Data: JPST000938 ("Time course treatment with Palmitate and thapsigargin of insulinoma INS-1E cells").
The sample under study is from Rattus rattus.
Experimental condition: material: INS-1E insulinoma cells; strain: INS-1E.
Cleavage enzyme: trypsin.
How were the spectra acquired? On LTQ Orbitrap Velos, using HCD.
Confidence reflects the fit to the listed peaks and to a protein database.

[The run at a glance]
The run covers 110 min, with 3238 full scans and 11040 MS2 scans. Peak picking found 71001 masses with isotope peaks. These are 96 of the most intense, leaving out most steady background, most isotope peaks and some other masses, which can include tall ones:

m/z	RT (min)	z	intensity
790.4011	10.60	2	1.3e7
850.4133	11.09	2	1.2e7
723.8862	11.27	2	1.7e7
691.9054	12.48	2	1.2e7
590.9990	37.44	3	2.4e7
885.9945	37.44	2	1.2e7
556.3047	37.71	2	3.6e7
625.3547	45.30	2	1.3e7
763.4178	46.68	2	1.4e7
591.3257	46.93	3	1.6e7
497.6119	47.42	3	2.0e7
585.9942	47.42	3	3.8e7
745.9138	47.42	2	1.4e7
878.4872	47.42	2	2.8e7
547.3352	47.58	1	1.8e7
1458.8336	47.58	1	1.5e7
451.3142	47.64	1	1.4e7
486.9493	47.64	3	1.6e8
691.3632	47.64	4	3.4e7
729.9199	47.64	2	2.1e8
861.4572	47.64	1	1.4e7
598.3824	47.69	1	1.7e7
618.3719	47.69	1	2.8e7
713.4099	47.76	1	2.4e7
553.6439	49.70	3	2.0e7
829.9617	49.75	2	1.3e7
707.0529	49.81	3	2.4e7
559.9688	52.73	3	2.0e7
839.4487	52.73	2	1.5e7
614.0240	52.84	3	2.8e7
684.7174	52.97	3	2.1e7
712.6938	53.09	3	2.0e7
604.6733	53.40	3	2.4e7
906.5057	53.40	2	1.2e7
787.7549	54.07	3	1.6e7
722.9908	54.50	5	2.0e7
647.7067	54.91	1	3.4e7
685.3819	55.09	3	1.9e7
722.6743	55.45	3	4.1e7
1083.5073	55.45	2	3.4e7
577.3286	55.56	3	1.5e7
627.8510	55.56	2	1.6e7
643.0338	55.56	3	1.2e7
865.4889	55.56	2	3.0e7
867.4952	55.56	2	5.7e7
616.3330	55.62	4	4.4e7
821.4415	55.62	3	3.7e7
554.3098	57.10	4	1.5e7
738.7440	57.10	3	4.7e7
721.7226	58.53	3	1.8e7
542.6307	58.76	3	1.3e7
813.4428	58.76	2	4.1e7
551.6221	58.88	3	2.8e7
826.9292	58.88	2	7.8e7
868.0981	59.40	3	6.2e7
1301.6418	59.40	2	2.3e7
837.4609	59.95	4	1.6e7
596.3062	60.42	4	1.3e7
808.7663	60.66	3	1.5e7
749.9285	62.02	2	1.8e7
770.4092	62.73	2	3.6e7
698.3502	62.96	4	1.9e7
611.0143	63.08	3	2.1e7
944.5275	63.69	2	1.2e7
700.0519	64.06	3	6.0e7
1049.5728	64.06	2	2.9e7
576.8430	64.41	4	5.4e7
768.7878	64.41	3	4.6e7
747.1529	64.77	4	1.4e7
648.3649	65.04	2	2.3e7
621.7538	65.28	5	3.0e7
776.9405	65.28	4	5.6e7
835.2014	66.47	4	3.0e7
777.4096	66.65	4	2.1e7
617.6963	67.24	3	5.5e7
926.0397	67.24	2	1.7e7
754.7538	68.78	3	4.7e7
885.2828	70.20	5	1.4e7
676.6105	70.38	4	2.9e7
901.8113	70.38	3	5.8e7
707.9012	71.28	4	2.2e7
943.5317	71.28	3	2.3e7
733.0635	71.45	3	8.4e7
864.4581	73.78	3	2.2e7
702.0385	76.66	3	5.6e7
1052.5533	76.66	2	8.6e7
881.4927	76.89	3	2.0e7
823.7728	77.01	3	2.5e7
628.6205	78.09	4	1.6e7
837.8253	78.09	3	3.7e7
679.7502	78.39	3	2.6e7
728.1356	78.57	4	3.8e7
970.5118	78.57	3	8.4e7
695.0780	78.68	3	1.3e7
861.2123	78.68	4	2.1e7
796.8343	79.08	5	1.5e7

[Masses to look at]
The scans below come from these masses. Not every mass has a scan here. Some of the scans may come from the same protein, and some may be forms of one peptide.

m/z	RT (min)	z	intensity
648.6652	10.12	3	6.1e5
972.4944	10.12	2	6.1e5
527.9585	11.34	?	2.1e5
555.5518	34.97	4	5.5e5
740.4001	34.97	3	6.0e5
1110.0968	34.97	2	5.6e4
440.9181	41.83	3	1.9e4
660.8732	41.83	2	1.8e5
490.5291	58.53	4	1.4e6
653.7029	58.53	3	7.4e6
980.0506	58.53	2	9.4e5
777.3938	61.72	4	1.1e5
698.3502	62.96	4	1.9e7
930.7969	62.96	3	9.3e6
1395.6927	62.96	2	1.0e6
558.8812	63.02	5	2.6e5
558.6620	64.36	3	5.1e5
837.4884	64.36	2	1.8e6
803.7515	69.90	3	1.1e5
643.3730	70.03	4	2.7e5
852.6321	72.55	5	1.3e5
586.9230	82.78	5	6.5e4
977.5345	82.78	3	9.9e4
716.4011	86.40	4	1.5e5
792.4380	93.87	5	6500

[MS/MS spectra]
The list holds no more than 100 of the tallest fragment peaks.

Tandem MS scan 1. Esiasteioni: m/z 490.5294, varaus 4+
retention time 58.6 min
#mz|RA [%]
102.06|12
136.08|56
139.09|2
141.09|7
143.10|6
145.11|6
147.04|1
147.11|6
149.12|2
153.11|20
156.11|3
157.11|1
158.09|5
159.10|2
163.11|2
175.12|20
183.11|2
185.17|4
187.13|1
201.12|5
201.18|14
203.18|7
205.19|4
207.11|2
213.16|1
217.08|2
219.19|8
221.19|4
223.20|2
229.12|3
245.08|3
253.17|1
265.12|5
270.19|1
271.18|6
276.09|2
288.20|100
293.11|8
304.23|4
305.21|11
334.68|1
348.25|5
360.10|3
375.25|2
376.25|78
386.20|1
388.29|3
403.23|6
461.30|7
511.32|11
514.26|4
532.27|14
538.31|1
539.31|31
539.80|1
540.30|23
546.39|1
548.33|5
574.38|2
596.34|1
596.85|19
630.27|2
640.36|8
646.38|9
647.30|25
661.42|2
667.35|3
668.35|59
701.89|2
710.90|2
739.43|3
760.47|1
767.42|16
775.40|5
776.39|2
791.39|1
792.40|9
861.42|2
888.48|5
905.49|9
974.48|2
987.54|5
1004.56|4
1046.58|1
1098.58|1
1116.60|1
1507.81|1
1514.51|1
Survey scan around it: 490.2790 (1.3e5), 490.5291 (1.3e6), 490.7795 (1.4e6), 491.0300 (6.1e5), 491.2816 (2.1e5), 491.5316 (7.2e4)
Peaks accounted for: 175.12: y1 | 288.20: y2 | 403.23: y3 | 532.27: y4 | 647.30: y5 | 540.30: y6 2+ | 596.85: y7 2+ | 646.38: y8 2+ | 710.90: y9 2+ | 376.25: b1 | 539.31: b2 | 668.35: b3 | 767.42: b4 | 157.11: y1-H2O | 158.09: y1-NH3 | 270.19: y2-H2O | 271.18: y2-NH3 | 386.20: y3-NH3 | 514.26: y4-H2O | 630.27: y5-NH3 | 701.89: y9-H2O 2+ | 348.25: a1 | 511.32: a2 | 640.36: a3 | 739.43: a4 | 185.17: internal VL-CO | 201.12: internal EV-CO | 213.16: internal VL | 217.08: internal DE-CO | 229.12: internal EV | 245.08: internal DE | 265.12: internal YE-CO | 293.11: internal YE | 360.10: internal DED | 546.39: internal LK(itraq8) | 548.33: internal K(itraq8)D | 661.42: internal LK(itraq8)D | 792.40: internal K(itraq8)DED | 102.06: imm E | 136.08: imm Y | 305.21: cleaved tag
Plausible peptides:
- (itraq8)-AYEVLK(itraq8)DEDLR	99%
Source protein: DnaJ homolog subfamily C member 10 (Dnajc10, Q498R3, Rattus norvegicus)

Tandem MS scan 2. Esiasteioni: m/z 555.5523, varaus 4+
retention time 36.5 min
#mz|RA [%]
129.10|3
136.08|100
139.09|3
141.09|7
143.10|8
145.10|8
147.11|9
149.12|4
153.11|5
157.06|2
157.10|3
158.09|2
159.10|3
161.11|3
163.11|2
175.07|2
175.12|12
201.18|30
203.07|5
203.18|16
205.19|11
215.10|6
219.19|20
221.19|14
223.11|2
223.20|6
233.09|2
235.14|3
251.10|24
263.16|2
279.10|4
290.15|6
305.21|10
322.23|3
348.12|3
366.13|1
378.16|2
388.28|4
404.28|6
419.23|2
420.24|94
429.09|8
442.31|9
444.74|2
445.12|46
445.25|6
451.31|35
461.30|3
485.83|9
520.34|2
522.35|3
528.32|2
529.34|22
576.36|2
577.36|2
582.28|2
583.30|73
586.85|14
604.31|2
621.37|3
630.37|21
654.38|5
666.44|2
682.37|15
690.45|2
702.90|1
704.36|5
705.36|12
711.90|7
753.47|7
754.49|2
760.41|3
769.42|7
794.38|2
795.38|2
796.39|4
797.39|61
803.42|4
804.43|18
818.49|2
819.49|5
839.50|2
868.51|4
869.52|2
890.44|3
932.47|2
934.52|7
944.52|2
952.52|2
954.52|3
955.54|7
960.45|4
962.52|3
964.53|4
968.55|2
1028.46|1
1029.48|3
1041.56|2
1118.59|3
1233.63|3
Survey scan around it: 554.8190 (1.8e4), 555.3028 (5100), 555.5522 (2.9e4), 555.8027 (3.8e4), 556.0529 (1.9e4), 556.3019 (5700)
Peaks accounted for: 451.31: y1 | 442.31: y2 2+ | 485.83: y3 2+ | 529.34: y4 2+ | 586.85: y5 2+ | 630.37: y6 2+ | 711.90: y7 2+ | 769.42: y8 2+ | 420.24: b1 | 583.30: b2 | 682.37: b3 | 797.39: b4 | 960.45: b5 | 520.34: y4-H2O 2+ | 621.37: y6-H2O 2+ | 702.90: y7-H2O 2+ | 760.41: y8-H2O 2+ | 1029.48: b6-H2O | 654.38: a3 | 932.47: a5 | 157.06: internal SS-H2O | 175.07: internal SS | 203.07: internal SD | 215.10: internal VD | 223.11: internal YS-CO | 233.09: internal YS-H2O | 251.10: internal YS | 279.10: internal DY | 348.12: internal DYS-H2O | 366.13: internal DYS | 378.16: internal YVD | 136.08: imm Y | 305.21: cleaved tag
Plausible peptides:
- (itraq8)-DYVDYSDSSK(itraq8)K(itraq8)	99%
Source protein: H/ACA ribonucleoprotein complex subunit DKC1 (Dkc1, P40615, Rattus norvegicus)

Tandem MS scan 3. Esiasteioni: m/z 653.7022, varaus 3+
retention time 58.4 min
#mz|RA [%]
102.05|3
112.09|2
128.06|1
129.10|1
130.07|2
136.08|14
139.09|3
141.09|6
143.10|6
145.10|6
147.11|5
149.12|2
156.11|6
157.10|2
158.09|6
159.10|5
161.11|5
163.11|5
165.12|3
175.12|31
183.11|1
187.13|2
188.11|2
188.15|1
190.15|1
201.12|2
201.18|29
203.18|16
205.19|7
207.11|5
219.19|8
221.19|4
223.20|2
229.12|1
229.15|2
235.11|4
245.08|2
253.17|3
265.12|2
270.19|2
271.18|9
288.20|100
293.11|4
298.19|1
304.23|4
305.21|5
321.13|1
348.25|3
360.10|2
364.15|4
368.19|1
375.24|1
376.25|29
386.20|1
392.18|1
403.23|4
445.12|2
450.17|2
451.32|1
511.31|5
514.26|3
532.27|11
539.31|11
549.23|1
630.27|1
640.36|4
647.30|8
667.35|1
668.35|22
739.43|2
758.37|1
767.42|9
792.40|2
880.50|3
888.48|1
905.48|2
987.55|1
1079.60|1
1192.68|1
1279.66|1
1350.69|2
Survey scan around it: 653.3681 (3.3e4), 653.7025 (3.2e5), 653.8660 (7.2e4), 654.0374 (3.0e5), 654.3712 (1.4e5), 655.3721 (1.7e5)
Same neutral mass as scan 1, at another charge and at about the same time. Recurring here: that scan's b2, b3, b4, y1, y2, y3, y4 and y5.
Peaks accounted for: 175.12: y1 | 288.20: y2 | 403.23: y3 | 532.27: y4 | 647.30: y5 | 1079.60: y6 | 1192.68: y7 | 376.25: b1 | 539.31: b2 | 668.35: b3 | 767.42: b4 | 880.50: b5 | 158.09: y1-NH3 | 270.19: y2-H2O | 271.18: y2-NH3 | 386.20: y3-NH3 | 514.26: y4-H2O | 630.27: y5-NH3 | 348.25: a1 | 511.31: a2 | 640.36: a3 | 739.43: a4 | 201.12: internal EV-CO | 229.12: internal EV | 245.08: internal DE | 265.12: internal YE-CO | 293.11: internal YE | 360.10: internal DED | 392.18: internal YEV | 792.40: internal K(itraq8)DED | 102.05: imm E | 112.09: imm R-NH3 | 136.08: imm Y | 305.21: cleaved tag
Plausible peptides:
- (itraq8)-AYEVLK(itraq8)DEDLR	99%
Source protein: DnaJ homolog subfamily C member 10 (Dnajc10, Q498R3, Rattus norvegicus)

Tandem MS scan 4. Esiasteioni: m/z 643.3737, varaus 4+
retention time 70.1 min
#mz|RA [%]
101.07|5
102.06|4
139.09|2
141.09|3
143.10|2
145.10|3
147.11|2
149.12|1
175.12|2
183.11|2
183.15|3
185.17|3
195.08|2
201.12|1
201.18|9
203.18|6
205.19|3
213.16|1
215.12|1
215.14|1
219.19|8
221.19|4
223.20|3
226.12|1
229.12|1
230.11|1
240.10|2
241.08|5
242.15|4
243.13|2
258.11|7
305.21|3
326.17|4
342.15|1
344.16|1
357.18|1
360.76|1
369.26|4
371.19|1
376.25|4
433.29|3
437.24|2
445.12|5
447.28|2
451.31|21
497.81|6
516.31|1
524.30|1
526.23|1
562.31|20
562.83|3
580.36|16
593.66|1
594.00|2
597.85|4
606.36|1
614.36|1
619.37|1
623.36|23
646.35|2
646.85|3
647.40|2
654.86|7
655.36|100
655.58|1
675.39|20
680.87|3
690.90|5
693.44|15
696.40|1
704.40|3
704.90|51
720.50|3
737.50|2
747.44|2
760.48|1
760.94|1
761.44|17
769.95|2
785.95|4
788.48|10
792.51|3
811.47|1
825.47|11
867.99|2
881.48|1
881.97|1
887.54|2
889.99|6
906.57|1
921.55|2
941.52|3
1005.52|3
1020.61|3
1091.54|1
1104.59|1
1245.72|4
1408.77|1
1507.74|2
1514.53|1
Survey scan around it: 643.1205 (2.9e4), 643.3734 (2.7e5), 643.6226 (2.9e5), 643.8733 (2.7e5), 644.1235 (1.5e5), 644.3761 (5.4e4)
Peaks accounted for: 451.31: y1 | 580.36: y2 | 693.44: y3 | 792.51: y4 | 921.55: y5 | 369.26: b1 2+ | 433.29: b2 2+ | 497.81: b3 2+ | 597.85: b5 2+ | 655.36: b6 2+ | 704.90: b7 2+ | 761.44: b8 2+ | 825.47: b9 2+ | 889.99: b10 2+ | 516.31: y6-H2O 2+ | 646.35: b6-H2O 2+ | 646.85: b6-NH3 2+ | 185.17: internal VI-CO | 201.12: internal EV-CO | 213.16: internal VI | 215.14: internal LE-CO | 229.12: internal EV | 230.11: internal QE-CO | 240.10: internal QE-H2O | 242.15: internal IQ | 243.13: internal LE | 258.11: internal QE | 357.18: internal QEV | 371.19: internal IQE | 101.07: imm Q | 102.06: imm E | 305.21: cleaved tag
Plausible peptides:
- (itraq8)-K(itraq8)QEEADVIQEVLEK(itraq8)	99%
Source protein: Midasin (Mdn1, A0A0G2K9L9, Rattus norvegicus)

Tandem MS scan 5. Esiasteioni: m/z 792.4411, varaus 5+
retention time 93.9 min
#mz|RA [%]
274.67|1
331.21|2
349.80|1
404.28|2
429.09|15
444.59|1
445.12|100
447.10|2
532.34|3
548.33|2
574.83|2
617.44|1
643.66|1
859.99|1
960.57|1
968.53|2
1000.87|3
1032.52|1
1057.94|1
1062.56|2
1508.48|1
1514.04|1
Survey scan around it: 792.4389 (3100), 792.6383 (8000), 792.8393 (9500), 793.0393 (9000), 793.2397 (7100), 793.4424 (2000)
Peaks accounted for: none
Plausible peptides: none found

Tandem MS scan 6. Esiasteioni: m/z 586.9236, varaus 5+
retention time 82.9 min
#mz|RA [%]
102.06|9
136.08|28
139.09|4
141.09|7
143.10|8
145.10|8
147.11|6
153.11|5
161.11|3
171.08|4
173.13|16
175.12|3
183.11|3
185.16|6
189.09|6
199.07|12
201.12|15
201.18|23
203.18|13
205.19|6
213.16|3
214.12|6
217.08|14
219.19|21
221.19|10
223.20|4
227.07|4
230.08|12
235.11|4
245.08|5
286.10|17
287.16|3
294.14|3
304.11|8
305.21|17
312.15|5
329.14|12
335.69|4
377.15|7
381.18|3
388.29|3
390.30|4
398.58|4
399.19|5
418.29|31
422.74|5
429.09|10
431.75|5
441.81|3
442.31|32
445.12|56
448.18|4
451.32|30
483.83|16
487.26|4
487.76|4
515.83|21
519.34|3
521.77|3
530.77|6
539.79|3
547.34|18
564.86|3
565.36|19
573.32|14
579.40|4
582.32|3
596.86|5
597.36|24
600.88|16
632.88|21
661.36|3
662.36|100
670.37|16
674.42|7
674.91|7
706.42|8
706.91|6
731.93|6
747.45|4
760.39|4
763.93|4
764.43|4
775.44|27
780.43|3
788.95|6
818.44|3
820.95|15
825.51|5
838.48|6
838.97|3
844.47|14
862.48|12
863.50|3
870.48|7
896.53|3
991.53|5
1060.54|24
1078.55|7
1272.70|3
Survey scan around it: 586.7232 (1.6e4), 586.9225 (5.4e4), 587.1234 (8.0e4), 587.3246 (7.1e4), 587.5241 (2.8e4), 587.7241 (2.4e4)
Peaks accounted for: 451.32: y1 | 442.31: y2 2+ | 515.83: y3 2+ | 597.36: y4 2+ | 398.58: y4 3+ | 632.88: y5 2+ | 706.42: y6 2+ | 763.93: y7 2+ | 820.95: y8 2+ | 870.48: y9 2+ | 418.29: b1 | 547.34: b2 | 662.36: b3 | 775.44: b4 | 862.48: b5 | 991.53: b6 | 1078.55: b7 | 483.83: y3-CH4SO 2+ | 565.36: y4-CH4SO 2+ | 600.88: y5-CH4SO 2+ | 674.42: y6-CH4SO 2+ | 731.93: y7-CH4SO 2+ | 788.95: y8-CH4SO 2+ | 838.48: y9-CH4SO 2+ | 844.47: b5-H2O | 1060.54: b7-H2O | 1272.70: b9-H2O | 390.30: a1 | 519.34: a2 | 747.45: a4 | 173.13: internal LS-CO | 183.11: internal LS-H2O | 185.16: internal IV-CO | 189.09: internal SE-CO | 199.07: internal SE-H2O | 201.12: internal LS | 213.16: internal IV | 214.12: internal VN | 217.08: internal SE | 227.07: internal ED-H2O | 230.08: internal ND | 235.11: internal AY | 245.08: internal ED | 286.10: internal SES-H2O | 304.11: internal SES | 329.14: internal VND | 377.15: internal NDF | 448.18: internal NDFA | 102.06: imm E | 136.08: imm Y | 305.21: cleaved tag | 674.91: y6-CH4SO 2+ 13C | 706.91: y6 2+ 13C | 764.43: y7 2+ 13C | 838.97: y9-CH4SO 2+ 13C | 863.50: b5 13C
Plausible peptides:
- (itraq8)-LEDLSESIVNDFAYM(ox)K(itraq8)K(itraq8)	99%
Source protein: Transmembrane emp24 domain-containing protein 10 (Tmed10, Q63584, Rattus norvegicus)

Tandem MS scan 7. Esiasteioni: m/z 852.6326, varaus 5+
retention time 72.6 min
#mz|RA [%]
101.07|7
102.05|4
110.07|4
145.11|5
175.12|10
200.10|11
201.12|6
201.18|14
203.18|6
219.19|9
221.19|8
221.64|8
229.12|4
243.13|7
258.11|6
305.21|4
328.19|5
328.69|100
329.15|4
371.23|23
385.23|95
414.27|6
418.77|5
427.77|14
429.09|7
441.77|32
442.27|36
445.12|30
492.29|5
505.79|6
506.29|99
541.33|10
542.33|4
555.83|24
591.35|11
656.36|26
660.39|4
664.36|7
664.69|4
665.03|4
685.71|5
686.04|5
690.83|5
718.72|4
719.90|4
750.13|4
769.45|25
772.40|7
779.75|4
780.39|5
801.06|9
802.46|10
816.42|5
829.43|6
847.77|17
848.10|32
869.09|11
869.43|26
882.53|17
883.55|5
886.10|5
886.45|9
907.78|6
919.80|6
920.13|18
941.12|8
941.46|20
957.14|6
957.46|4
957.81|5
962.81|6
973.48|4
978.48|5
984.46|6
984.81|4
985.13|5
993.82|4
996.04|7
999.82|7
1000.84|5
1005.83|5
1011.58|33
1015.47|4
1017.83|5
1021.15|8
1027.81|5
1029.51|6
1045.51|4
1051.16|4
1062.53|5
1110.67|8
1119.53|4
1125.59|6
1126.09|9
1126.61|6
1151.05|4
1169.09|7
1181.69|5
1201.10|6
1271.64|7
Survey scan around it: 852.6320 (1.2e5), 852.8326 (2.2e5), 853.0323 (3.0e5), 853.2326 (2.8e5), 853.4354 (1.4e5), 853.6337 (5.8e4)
Peaks accounted for: 175.12: y1 | 660.39: y5 | 802.46: y7 | 690.83: y11 2+ | 1201.10: y18 2+ | 801.06: y18 3+ | 869.09: y20 3+ | 941.12: y22 3+ | 442.27: b1 | 221.64: b1 2+ | 541.33: b2 | 656.36: b3 | 328.69: b3 2+ | 769.45: b4 | 385.23: b4 2+ | 882.53: b5 | 441.77: b5 2+ | 1011.58: b6 | 506.29: b6 2+ | 555.83: b7 2+ | 1181.69: b8 | 591.35: b8 2+ | 719.90: b10 2+ | 973.48: b15 2+ | 1045.51: b17 2+ | 1169.09: y18-CH4SO 2+ | 1151.05: b19-NH3 2+ | 414.27: a1 | 200.10: internal AQ | 201.12: internal DL-CO | 229.12: internal DL | 243.13: internal LE | 258.11: internal QE | 328.19: internal VDL | 329.15: internal AQE | 101.07: imm Q | 102.05: imm E | 110.07: imm H | 542.33: b2 13C | 869.43: y20 3+ 13C | 941.46: y22 3+ 13C
Plausible peptides:
- (itraq8)-HVDLLEVAQETDGFSGSDLK(itraq8)EM(ox)C(cam)RDAALLC(cam)VR	99%
Source protein: Outer mitochondrial transmembrane helix translocase (Atad1, Q505J9, Rattus norvegicus)

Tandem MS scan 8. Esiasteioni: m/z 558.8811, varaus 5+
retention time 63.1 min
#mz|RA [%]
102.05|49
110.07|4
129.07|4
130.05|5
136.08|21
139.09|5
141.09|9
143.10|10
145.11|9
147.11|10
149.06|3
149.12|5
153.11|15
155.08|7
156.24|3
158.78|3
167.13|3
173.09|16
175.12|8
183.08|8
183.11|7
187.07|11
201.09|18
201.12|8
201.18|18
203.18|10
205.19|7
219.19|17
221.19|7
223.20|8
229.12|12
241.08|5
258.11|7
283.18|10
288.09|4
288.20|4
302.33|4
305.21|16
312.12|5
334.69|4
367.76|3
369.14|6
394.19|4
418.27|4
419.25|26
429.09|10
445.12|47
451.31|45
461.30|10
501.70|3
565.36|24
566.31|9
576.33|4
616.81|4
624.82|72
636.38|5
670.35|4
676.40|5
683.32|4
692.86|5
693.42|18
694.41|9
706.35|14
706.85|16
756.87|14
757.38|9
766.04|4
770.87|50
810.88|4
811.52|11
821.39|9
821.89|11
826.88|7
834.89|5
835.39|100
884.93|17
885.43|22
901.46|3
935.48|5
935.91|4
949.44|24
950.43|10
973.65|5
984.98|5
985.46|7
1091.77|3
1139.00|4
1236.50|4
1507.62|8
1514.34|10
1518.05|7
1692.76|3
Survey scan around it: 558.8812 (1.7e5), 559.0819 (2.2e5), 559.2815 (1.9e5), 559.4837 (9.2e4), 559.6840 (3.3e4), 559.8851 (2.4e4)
Peaks accounted for: 451.31: y1 | 565.36: y2 | 283.18: y2 2+ | 636.38: y3 | 693.42: y4 | 419.25: b1 | 566.31: b2 | 624.82: b7 2+ | 706.35: b8 2+ | 770.87: b9 2+ | 835.39: b10 2+ | 884.93: b11 2+ | 949.44: b12 2+ | 984.98: b13 2+ | 676.40: y4-NH3 | 616.81: y9-H2O 2+ | 826.88: b10-NH3 2+ | 129.07: internal GA | 173.09: internal EA-CO | 183.08: internal EA-H2O | 187.07: internal EG | 201.09: internal EA | 201.12: internal EV-CO | 229.12: internal EV | 258.11: internal AEG | 102.05: imm E | 136.08: imm Y | 305.21: cleaved tag | 694.41: y4 13C | 706.85: b8 2+ 13C | 885.43: b11 2+ 13C | 985.46: b13 2+ 13C
Plausible peptides:
- (itraq8)-NFFTRYDYEEVEAEGANK(itraq8)	99%
Source protein: Phosphoglucomutase-1 (Pgm1, P38652, Rattus norvegicus)

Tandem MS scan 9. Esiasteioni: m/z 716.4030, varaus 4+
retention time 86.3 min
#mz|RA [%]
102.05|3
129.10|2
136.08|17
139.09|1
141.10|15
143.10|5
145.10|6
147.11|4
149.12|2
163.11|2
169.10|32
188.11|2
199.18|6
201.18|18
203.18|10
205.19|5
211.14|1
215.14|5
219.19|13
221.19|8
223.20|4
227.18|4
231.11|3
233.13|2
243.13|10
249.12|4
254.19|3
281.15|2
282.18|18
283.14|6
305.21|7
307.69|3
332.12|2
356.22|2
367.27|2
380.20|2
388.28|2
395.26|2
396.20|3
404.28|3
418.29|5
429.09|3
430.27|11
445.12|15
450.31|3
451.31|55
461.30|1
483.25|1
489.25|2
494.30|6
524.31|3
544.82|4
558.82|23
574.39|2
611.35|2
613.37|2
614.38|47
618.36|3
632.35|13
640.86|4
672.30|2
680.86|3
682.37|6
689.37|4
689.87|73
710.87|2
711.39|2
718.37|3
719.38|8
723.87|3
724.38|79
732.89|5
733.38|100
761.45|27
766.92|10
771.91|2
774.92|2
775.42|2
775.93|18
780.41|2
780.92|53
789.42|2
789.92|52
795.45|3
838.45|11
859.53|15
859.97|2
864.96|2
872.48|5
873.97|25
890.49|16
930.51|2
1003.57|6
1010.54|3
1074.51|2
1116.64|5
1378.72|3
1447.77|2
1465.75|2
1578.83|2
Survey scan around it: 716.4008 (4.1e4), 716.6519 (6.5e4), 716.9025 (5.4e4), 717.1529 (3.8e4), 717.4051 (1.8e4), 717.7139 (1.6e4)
Peaks accounted for: 451.31: y1 | 614.38: y2 | 307.69: y2 2+ | 761.45: y3 | 890.49: y4 | 1003.57: y5 | 418.29: b1 | 574.39: b2 | 859.53: b5 | 430.27: b5 2+ | 494.30: b6 2+ | 1116.64: b7 | 558.82: b7 2+ | 632.35: b8 2+ | 1378.72: b9 | 689.87: b9 2+ | 1465.75: b10 | 733.38: b10 2+ | 1578.83: b11 | 789.92: b11 2+ | 838.45: b12 2+ | 873.97: b13 2+ | 930.51: b14 2+ | 872.48: y4-H2O | 680.86: b9-H2O 2+ | 724.38: b10-H2O 2+ | 780.92: b11-H2O 2+ | 864.96: b13-H2O 2+ | 141.10: internal PA-CO | 169.10: internal PA | 199.18: internal LL-CO | 211.14: internal LP | 215.14: internal LE-CO | 227.18: internal LL | 243.13: internal LE | 282.18: internal LPA | 356.22: internal LLE | 395.26: internal LPAL | 524.31: internal PALLE | 102.05: imm E | 136.08: imm Y | 305.21: cleaved tag
Plausible peptides:
- (itraq8)-LRIGDQEFDSLPALLEFYK(itraq8)	99%
Source protein: Adapter molecule crk (Crk, Q63768, Rattus norvegicus)

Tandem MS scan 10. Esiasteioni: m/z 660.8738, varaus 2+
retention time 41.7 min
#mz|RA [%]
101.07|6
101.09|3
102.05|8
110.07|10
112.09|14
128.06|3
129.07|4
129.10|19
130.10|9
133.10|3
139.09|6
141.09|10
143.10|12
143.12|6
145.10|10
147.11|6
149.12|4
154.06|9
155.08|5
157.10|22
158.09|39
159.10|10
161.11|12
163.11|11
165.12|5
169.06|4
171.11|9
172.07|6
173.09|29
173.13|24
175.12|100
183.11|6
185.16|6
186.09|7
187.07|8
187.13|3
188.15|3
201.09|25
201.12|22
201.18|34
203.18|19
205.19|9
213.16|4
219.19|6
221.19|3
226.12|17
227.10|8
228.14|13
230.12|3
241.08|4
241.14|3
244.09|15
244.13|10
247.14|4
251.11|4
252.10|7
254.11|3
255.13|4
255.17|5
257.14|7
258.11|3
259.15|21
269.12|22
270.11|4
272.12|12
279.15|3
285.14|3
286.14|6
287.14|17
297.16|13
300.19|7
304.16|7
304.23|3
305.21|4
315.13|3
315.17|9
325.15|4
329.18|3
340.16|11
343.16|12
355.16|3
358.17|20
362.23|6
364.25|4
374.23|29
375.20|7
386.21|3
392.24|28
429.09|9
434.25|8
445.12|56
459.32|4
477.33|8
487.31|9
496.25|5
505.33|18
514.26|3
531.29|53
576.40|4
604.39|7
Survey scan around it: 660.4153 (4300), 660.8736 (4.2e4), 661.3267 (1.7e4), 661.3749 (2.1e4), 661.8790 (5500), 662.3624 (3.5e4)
Peaks accounted for: 175.12: y1 | 304.16: y2 | 375.20: y3 | 531.29: y5 | 392.24: b1 | 505.33: b2 | 604.39: b3 | 158.09: y1-NH3 | 287.14: y2-NH3 | 358.17: y3-NH3 | 514.26: y5-NH3 | 257.14: y5-H2O 2+ | 487.31: b2-H2O | 364.25: a1 | 477.33: a2 | 576.40: a3 | 228.14: internal GVA | 244.09: internal ADG | 272.12: internal DGV | 286.14: internal VAD | 343.16: internal VADG | 102.05: imm E | 112.09: imm R-NH3 | 305.21: cleaved tag
Plausible peptides:
- (itraq8)-SLVADGVAER	99%
Source protein: InaD-like protein (Patj, F1MAD2, Rattus norvegicus)

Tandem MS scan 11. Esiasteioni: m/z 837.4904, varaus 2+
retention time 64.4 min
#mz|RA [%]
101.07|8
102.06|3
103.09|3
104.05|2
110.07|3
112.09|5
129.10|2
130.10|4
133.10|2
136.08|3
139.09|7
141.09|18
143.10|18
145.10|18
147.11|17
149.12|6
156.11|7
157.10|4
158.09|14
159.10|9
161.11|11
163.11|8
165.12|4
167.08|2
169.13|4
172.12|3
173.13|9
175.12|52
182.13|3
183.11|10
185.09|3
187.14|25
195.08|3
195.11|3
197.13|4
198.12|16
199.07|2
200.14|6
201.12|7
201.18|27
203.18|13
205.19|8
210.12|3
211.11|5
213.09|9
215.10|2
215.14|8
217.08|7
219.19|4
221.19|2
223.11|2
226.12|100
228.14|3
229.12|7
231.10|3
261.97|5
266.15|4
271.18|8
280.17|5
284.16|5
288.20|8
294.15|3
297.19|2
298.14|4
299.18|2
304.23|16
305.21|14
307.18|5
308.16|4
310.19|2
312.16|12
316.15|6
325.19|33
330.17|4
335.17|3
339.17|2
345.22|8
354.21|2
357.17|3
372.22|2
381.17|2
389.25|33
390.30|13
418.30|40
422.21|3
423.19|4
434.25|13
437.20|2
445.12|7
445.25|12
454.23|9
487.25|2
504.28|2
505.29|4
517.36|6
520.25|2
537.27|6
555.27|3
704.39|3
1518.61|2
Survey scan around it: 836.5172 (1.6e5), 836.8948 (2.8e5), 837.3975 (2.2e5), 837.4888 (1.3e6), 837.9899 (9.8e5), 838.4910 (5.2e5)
Peaks accounted for: 175.12: y1 | 288.20: y2 | 389.25: y3 | 504.28: y4 | 704.39: y6 | 418.30: b1 | 517.36: b2 | 158.09: y1-NH3 | 271.18: y2-NH3 | 372.22: y3-NH3 | 487.25: y4-NH3 | 390.30: a1 | 298.14: internal TVD-H2O | 312.16: internal VET-H2O | 316.15: internal TVD | 325.19: internal VPQ | 330.17: internal VET | 339.17: internal QVE-H2O | 357.17: internal QVE | 454.23: internal PQVE | 555.27: internal PQVET | 101.07: imm Q | 102.06: imm E | 112.09: imm R-NH3 | 305.21: cleaved tag
Plausible peptides:
- (itraq8)-IVPQVETVDTLR	99%
Source protein: Mitogen-activated protein kinase kinase kinase 4 (Map3k4, A0A8I5ZUS1, Rattus norvegicus)

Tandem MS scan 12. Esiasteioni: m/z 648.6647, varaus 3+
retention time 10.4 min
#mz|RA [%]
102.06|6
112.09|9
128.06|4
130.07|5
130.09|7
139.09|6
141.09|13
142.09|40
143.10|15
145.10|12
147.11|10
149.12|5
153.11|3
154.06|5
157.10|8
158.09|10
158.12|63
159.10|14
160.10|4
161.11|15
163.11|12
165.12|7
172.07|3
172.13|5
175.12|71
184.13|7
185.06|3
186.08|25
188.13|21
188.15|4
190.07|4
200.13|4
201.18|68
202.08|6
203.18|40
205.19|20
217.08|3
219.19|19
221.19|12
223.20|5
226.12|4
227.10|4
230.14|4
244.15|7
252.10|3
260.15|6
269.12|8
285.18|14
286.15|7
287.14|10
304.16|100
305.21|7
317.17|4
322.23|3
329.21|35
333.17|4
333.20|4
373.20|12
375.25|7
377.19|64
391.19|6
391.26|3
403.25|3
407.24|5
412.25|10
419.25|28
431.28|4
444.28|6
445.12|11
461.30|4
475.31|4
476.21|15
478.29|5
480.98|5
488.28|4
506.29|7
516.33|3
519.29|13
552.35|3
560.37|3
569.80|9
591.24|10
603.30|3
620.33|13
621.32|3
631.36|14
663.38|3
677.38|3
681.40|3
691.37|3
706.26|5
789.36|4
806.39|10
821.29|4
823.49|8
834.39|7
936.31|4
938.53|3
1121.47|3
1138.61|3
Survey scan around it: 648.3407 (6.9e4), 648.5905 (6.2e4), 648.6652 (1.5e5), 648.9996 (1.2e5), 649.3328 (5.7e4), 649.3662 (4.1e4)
Peaks accounted for: 175.12: y1 | 304.16: y2 | 391.19: y3 | 823.49: y4 | 412.25: y4 2+ | 938.53: y5 | 1138.61: y7 | 569.80: y7 2+ | 419.25: b1 | 506.29: b2 | 620.33: b3 | 691.37: b4 | 806.39: b5 | 158.09: y1-NH3 | 286.15: y2-H2O | 287.14: y2-NH3 | 403.25: y4-H2O 2+ | 488.28: b2-H2O | 603.30: b3-NH3 | 789.36: b5-NH3 | 391.26: a1 | 478.29: a2 | 663.38: a4 | 677.38: internal EDK(itraq8) | 102.06: imm E | 112.09: imm R-NH3 | 305.21: cleaved tag
Plausible peptides:
- (itraq8)-NSNADAEDK(itraq8)SER	99%
Source protein: Polyglutamine-binding protein 1 (Pqbp1, Q6PCT5, Rattus norvegicus)

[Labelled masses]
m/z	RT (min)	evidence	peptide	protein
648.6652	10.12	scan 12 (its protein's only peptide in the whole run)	(itraq8)-NSNADAEDK(itraq8)SER	Pqbp1 (rests on one peptide)
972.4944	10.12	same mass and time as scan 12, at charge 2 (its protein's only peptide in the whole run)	(itraq8)-NSNADAEDK(itraq8)SER	Pqbp1 (rests on one peptide)
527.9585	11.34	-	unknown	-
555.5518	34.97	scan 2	(itraq8)-DYVDYSDSSK(itraq8)K(itraq8)	Dkc1
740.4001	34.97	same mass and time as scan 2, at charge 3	(itraq8)-DYVDYSDSSK(itraq8)K(itraq8)	Dkc1
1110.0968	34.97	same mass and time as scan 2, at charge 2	(itraq8)-DYVDYSDSSK(itraq8)K(itraq8)	Dkc1
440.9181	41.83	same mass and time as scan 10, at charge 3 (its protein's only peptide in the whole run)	(itraq8)-SLVADGVAER	Patj (rests on one peptide)
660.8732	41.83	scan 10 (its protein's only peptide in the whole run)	(itraq8)-SLVADGVAER	Patj (rests on one peptide)
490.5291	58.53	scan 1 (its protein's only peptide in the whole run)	(itraq8)-AYEVLK(itraq8)DEDLR	Dnajc10 (rests on one peptide)
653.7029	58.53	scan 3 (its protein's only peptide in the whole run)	(itraq8)-AYEVLK(itraq8)DEDLR	Dnajc10 (rests on one peptide)
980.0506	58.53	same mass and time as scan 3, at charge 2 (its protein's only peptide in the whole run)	(itraq8)-AYEVLK(itraq8)DEDLR	Dnajc10 (rests on one peptide)
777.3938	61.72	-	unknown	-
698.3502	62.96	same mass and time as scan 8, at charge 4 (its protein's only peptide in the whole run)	(itraq8)-NFFTRYDYEEVEAEGANK(itraq8)	Pgm1 (rests on one peptide)
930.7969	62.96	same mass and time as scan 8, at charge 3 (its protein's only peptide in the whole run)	(itraq8)-NFFTRYDYEEVEAEGANK(itraq8)	Pgm1 (rests on one peptide)
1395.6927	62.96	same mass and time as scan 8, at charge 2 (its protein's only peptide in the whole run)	(itraq8)-NFFTRYDYEEVEAEGANK(itraq8)	Pgm1 (rests on one peptide)
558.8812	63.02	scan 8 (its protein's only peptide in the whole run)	(itraq8)-NFFTRYDYEEVEAEGANK(itraq8)	Pgm1 (rests on one peptide)
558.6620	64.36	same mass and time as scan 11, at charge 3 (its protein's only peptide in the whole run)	(itraq8)-IVPQVETVDTLR	Map3k4 (rests on one peptide)
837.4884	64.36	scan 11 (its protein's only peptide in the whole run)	(itraq8)-IVPQVETVDTLR	Map3k4 (rests on one peptide)
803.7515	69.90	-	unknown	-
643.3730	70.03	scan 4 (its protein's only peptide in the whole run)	(itraq8)-K(itraq8)QEEADVIQEVLEK(itraq8)	Mdn1 (rests on one peptide)
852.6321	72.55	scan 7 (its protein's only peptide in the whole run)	(itraq8)-HVDLLEVAQETDGFSGSDLK(itraq8)EM(ox)C(cam)RDAALLC(cam)VR	Atad1 (rests on one peptide)
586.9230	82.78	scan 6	(itraq8)-LEDLSESIVNDFAYM(ox)K(itraq8)K(itraq8)	Tmed10
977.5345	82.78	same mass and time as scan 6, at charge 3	(itraq8)-LEDLSESIVNDFAYM(ox)K(itraq8)K(itraq8)	Tmed10
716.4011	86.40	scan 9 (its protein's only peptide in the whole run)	(itraq8)-LRIGDQEFDSLPALLEFYK(itraq8)	Crk (rests on one peptide)
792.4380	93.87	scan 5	unknown	-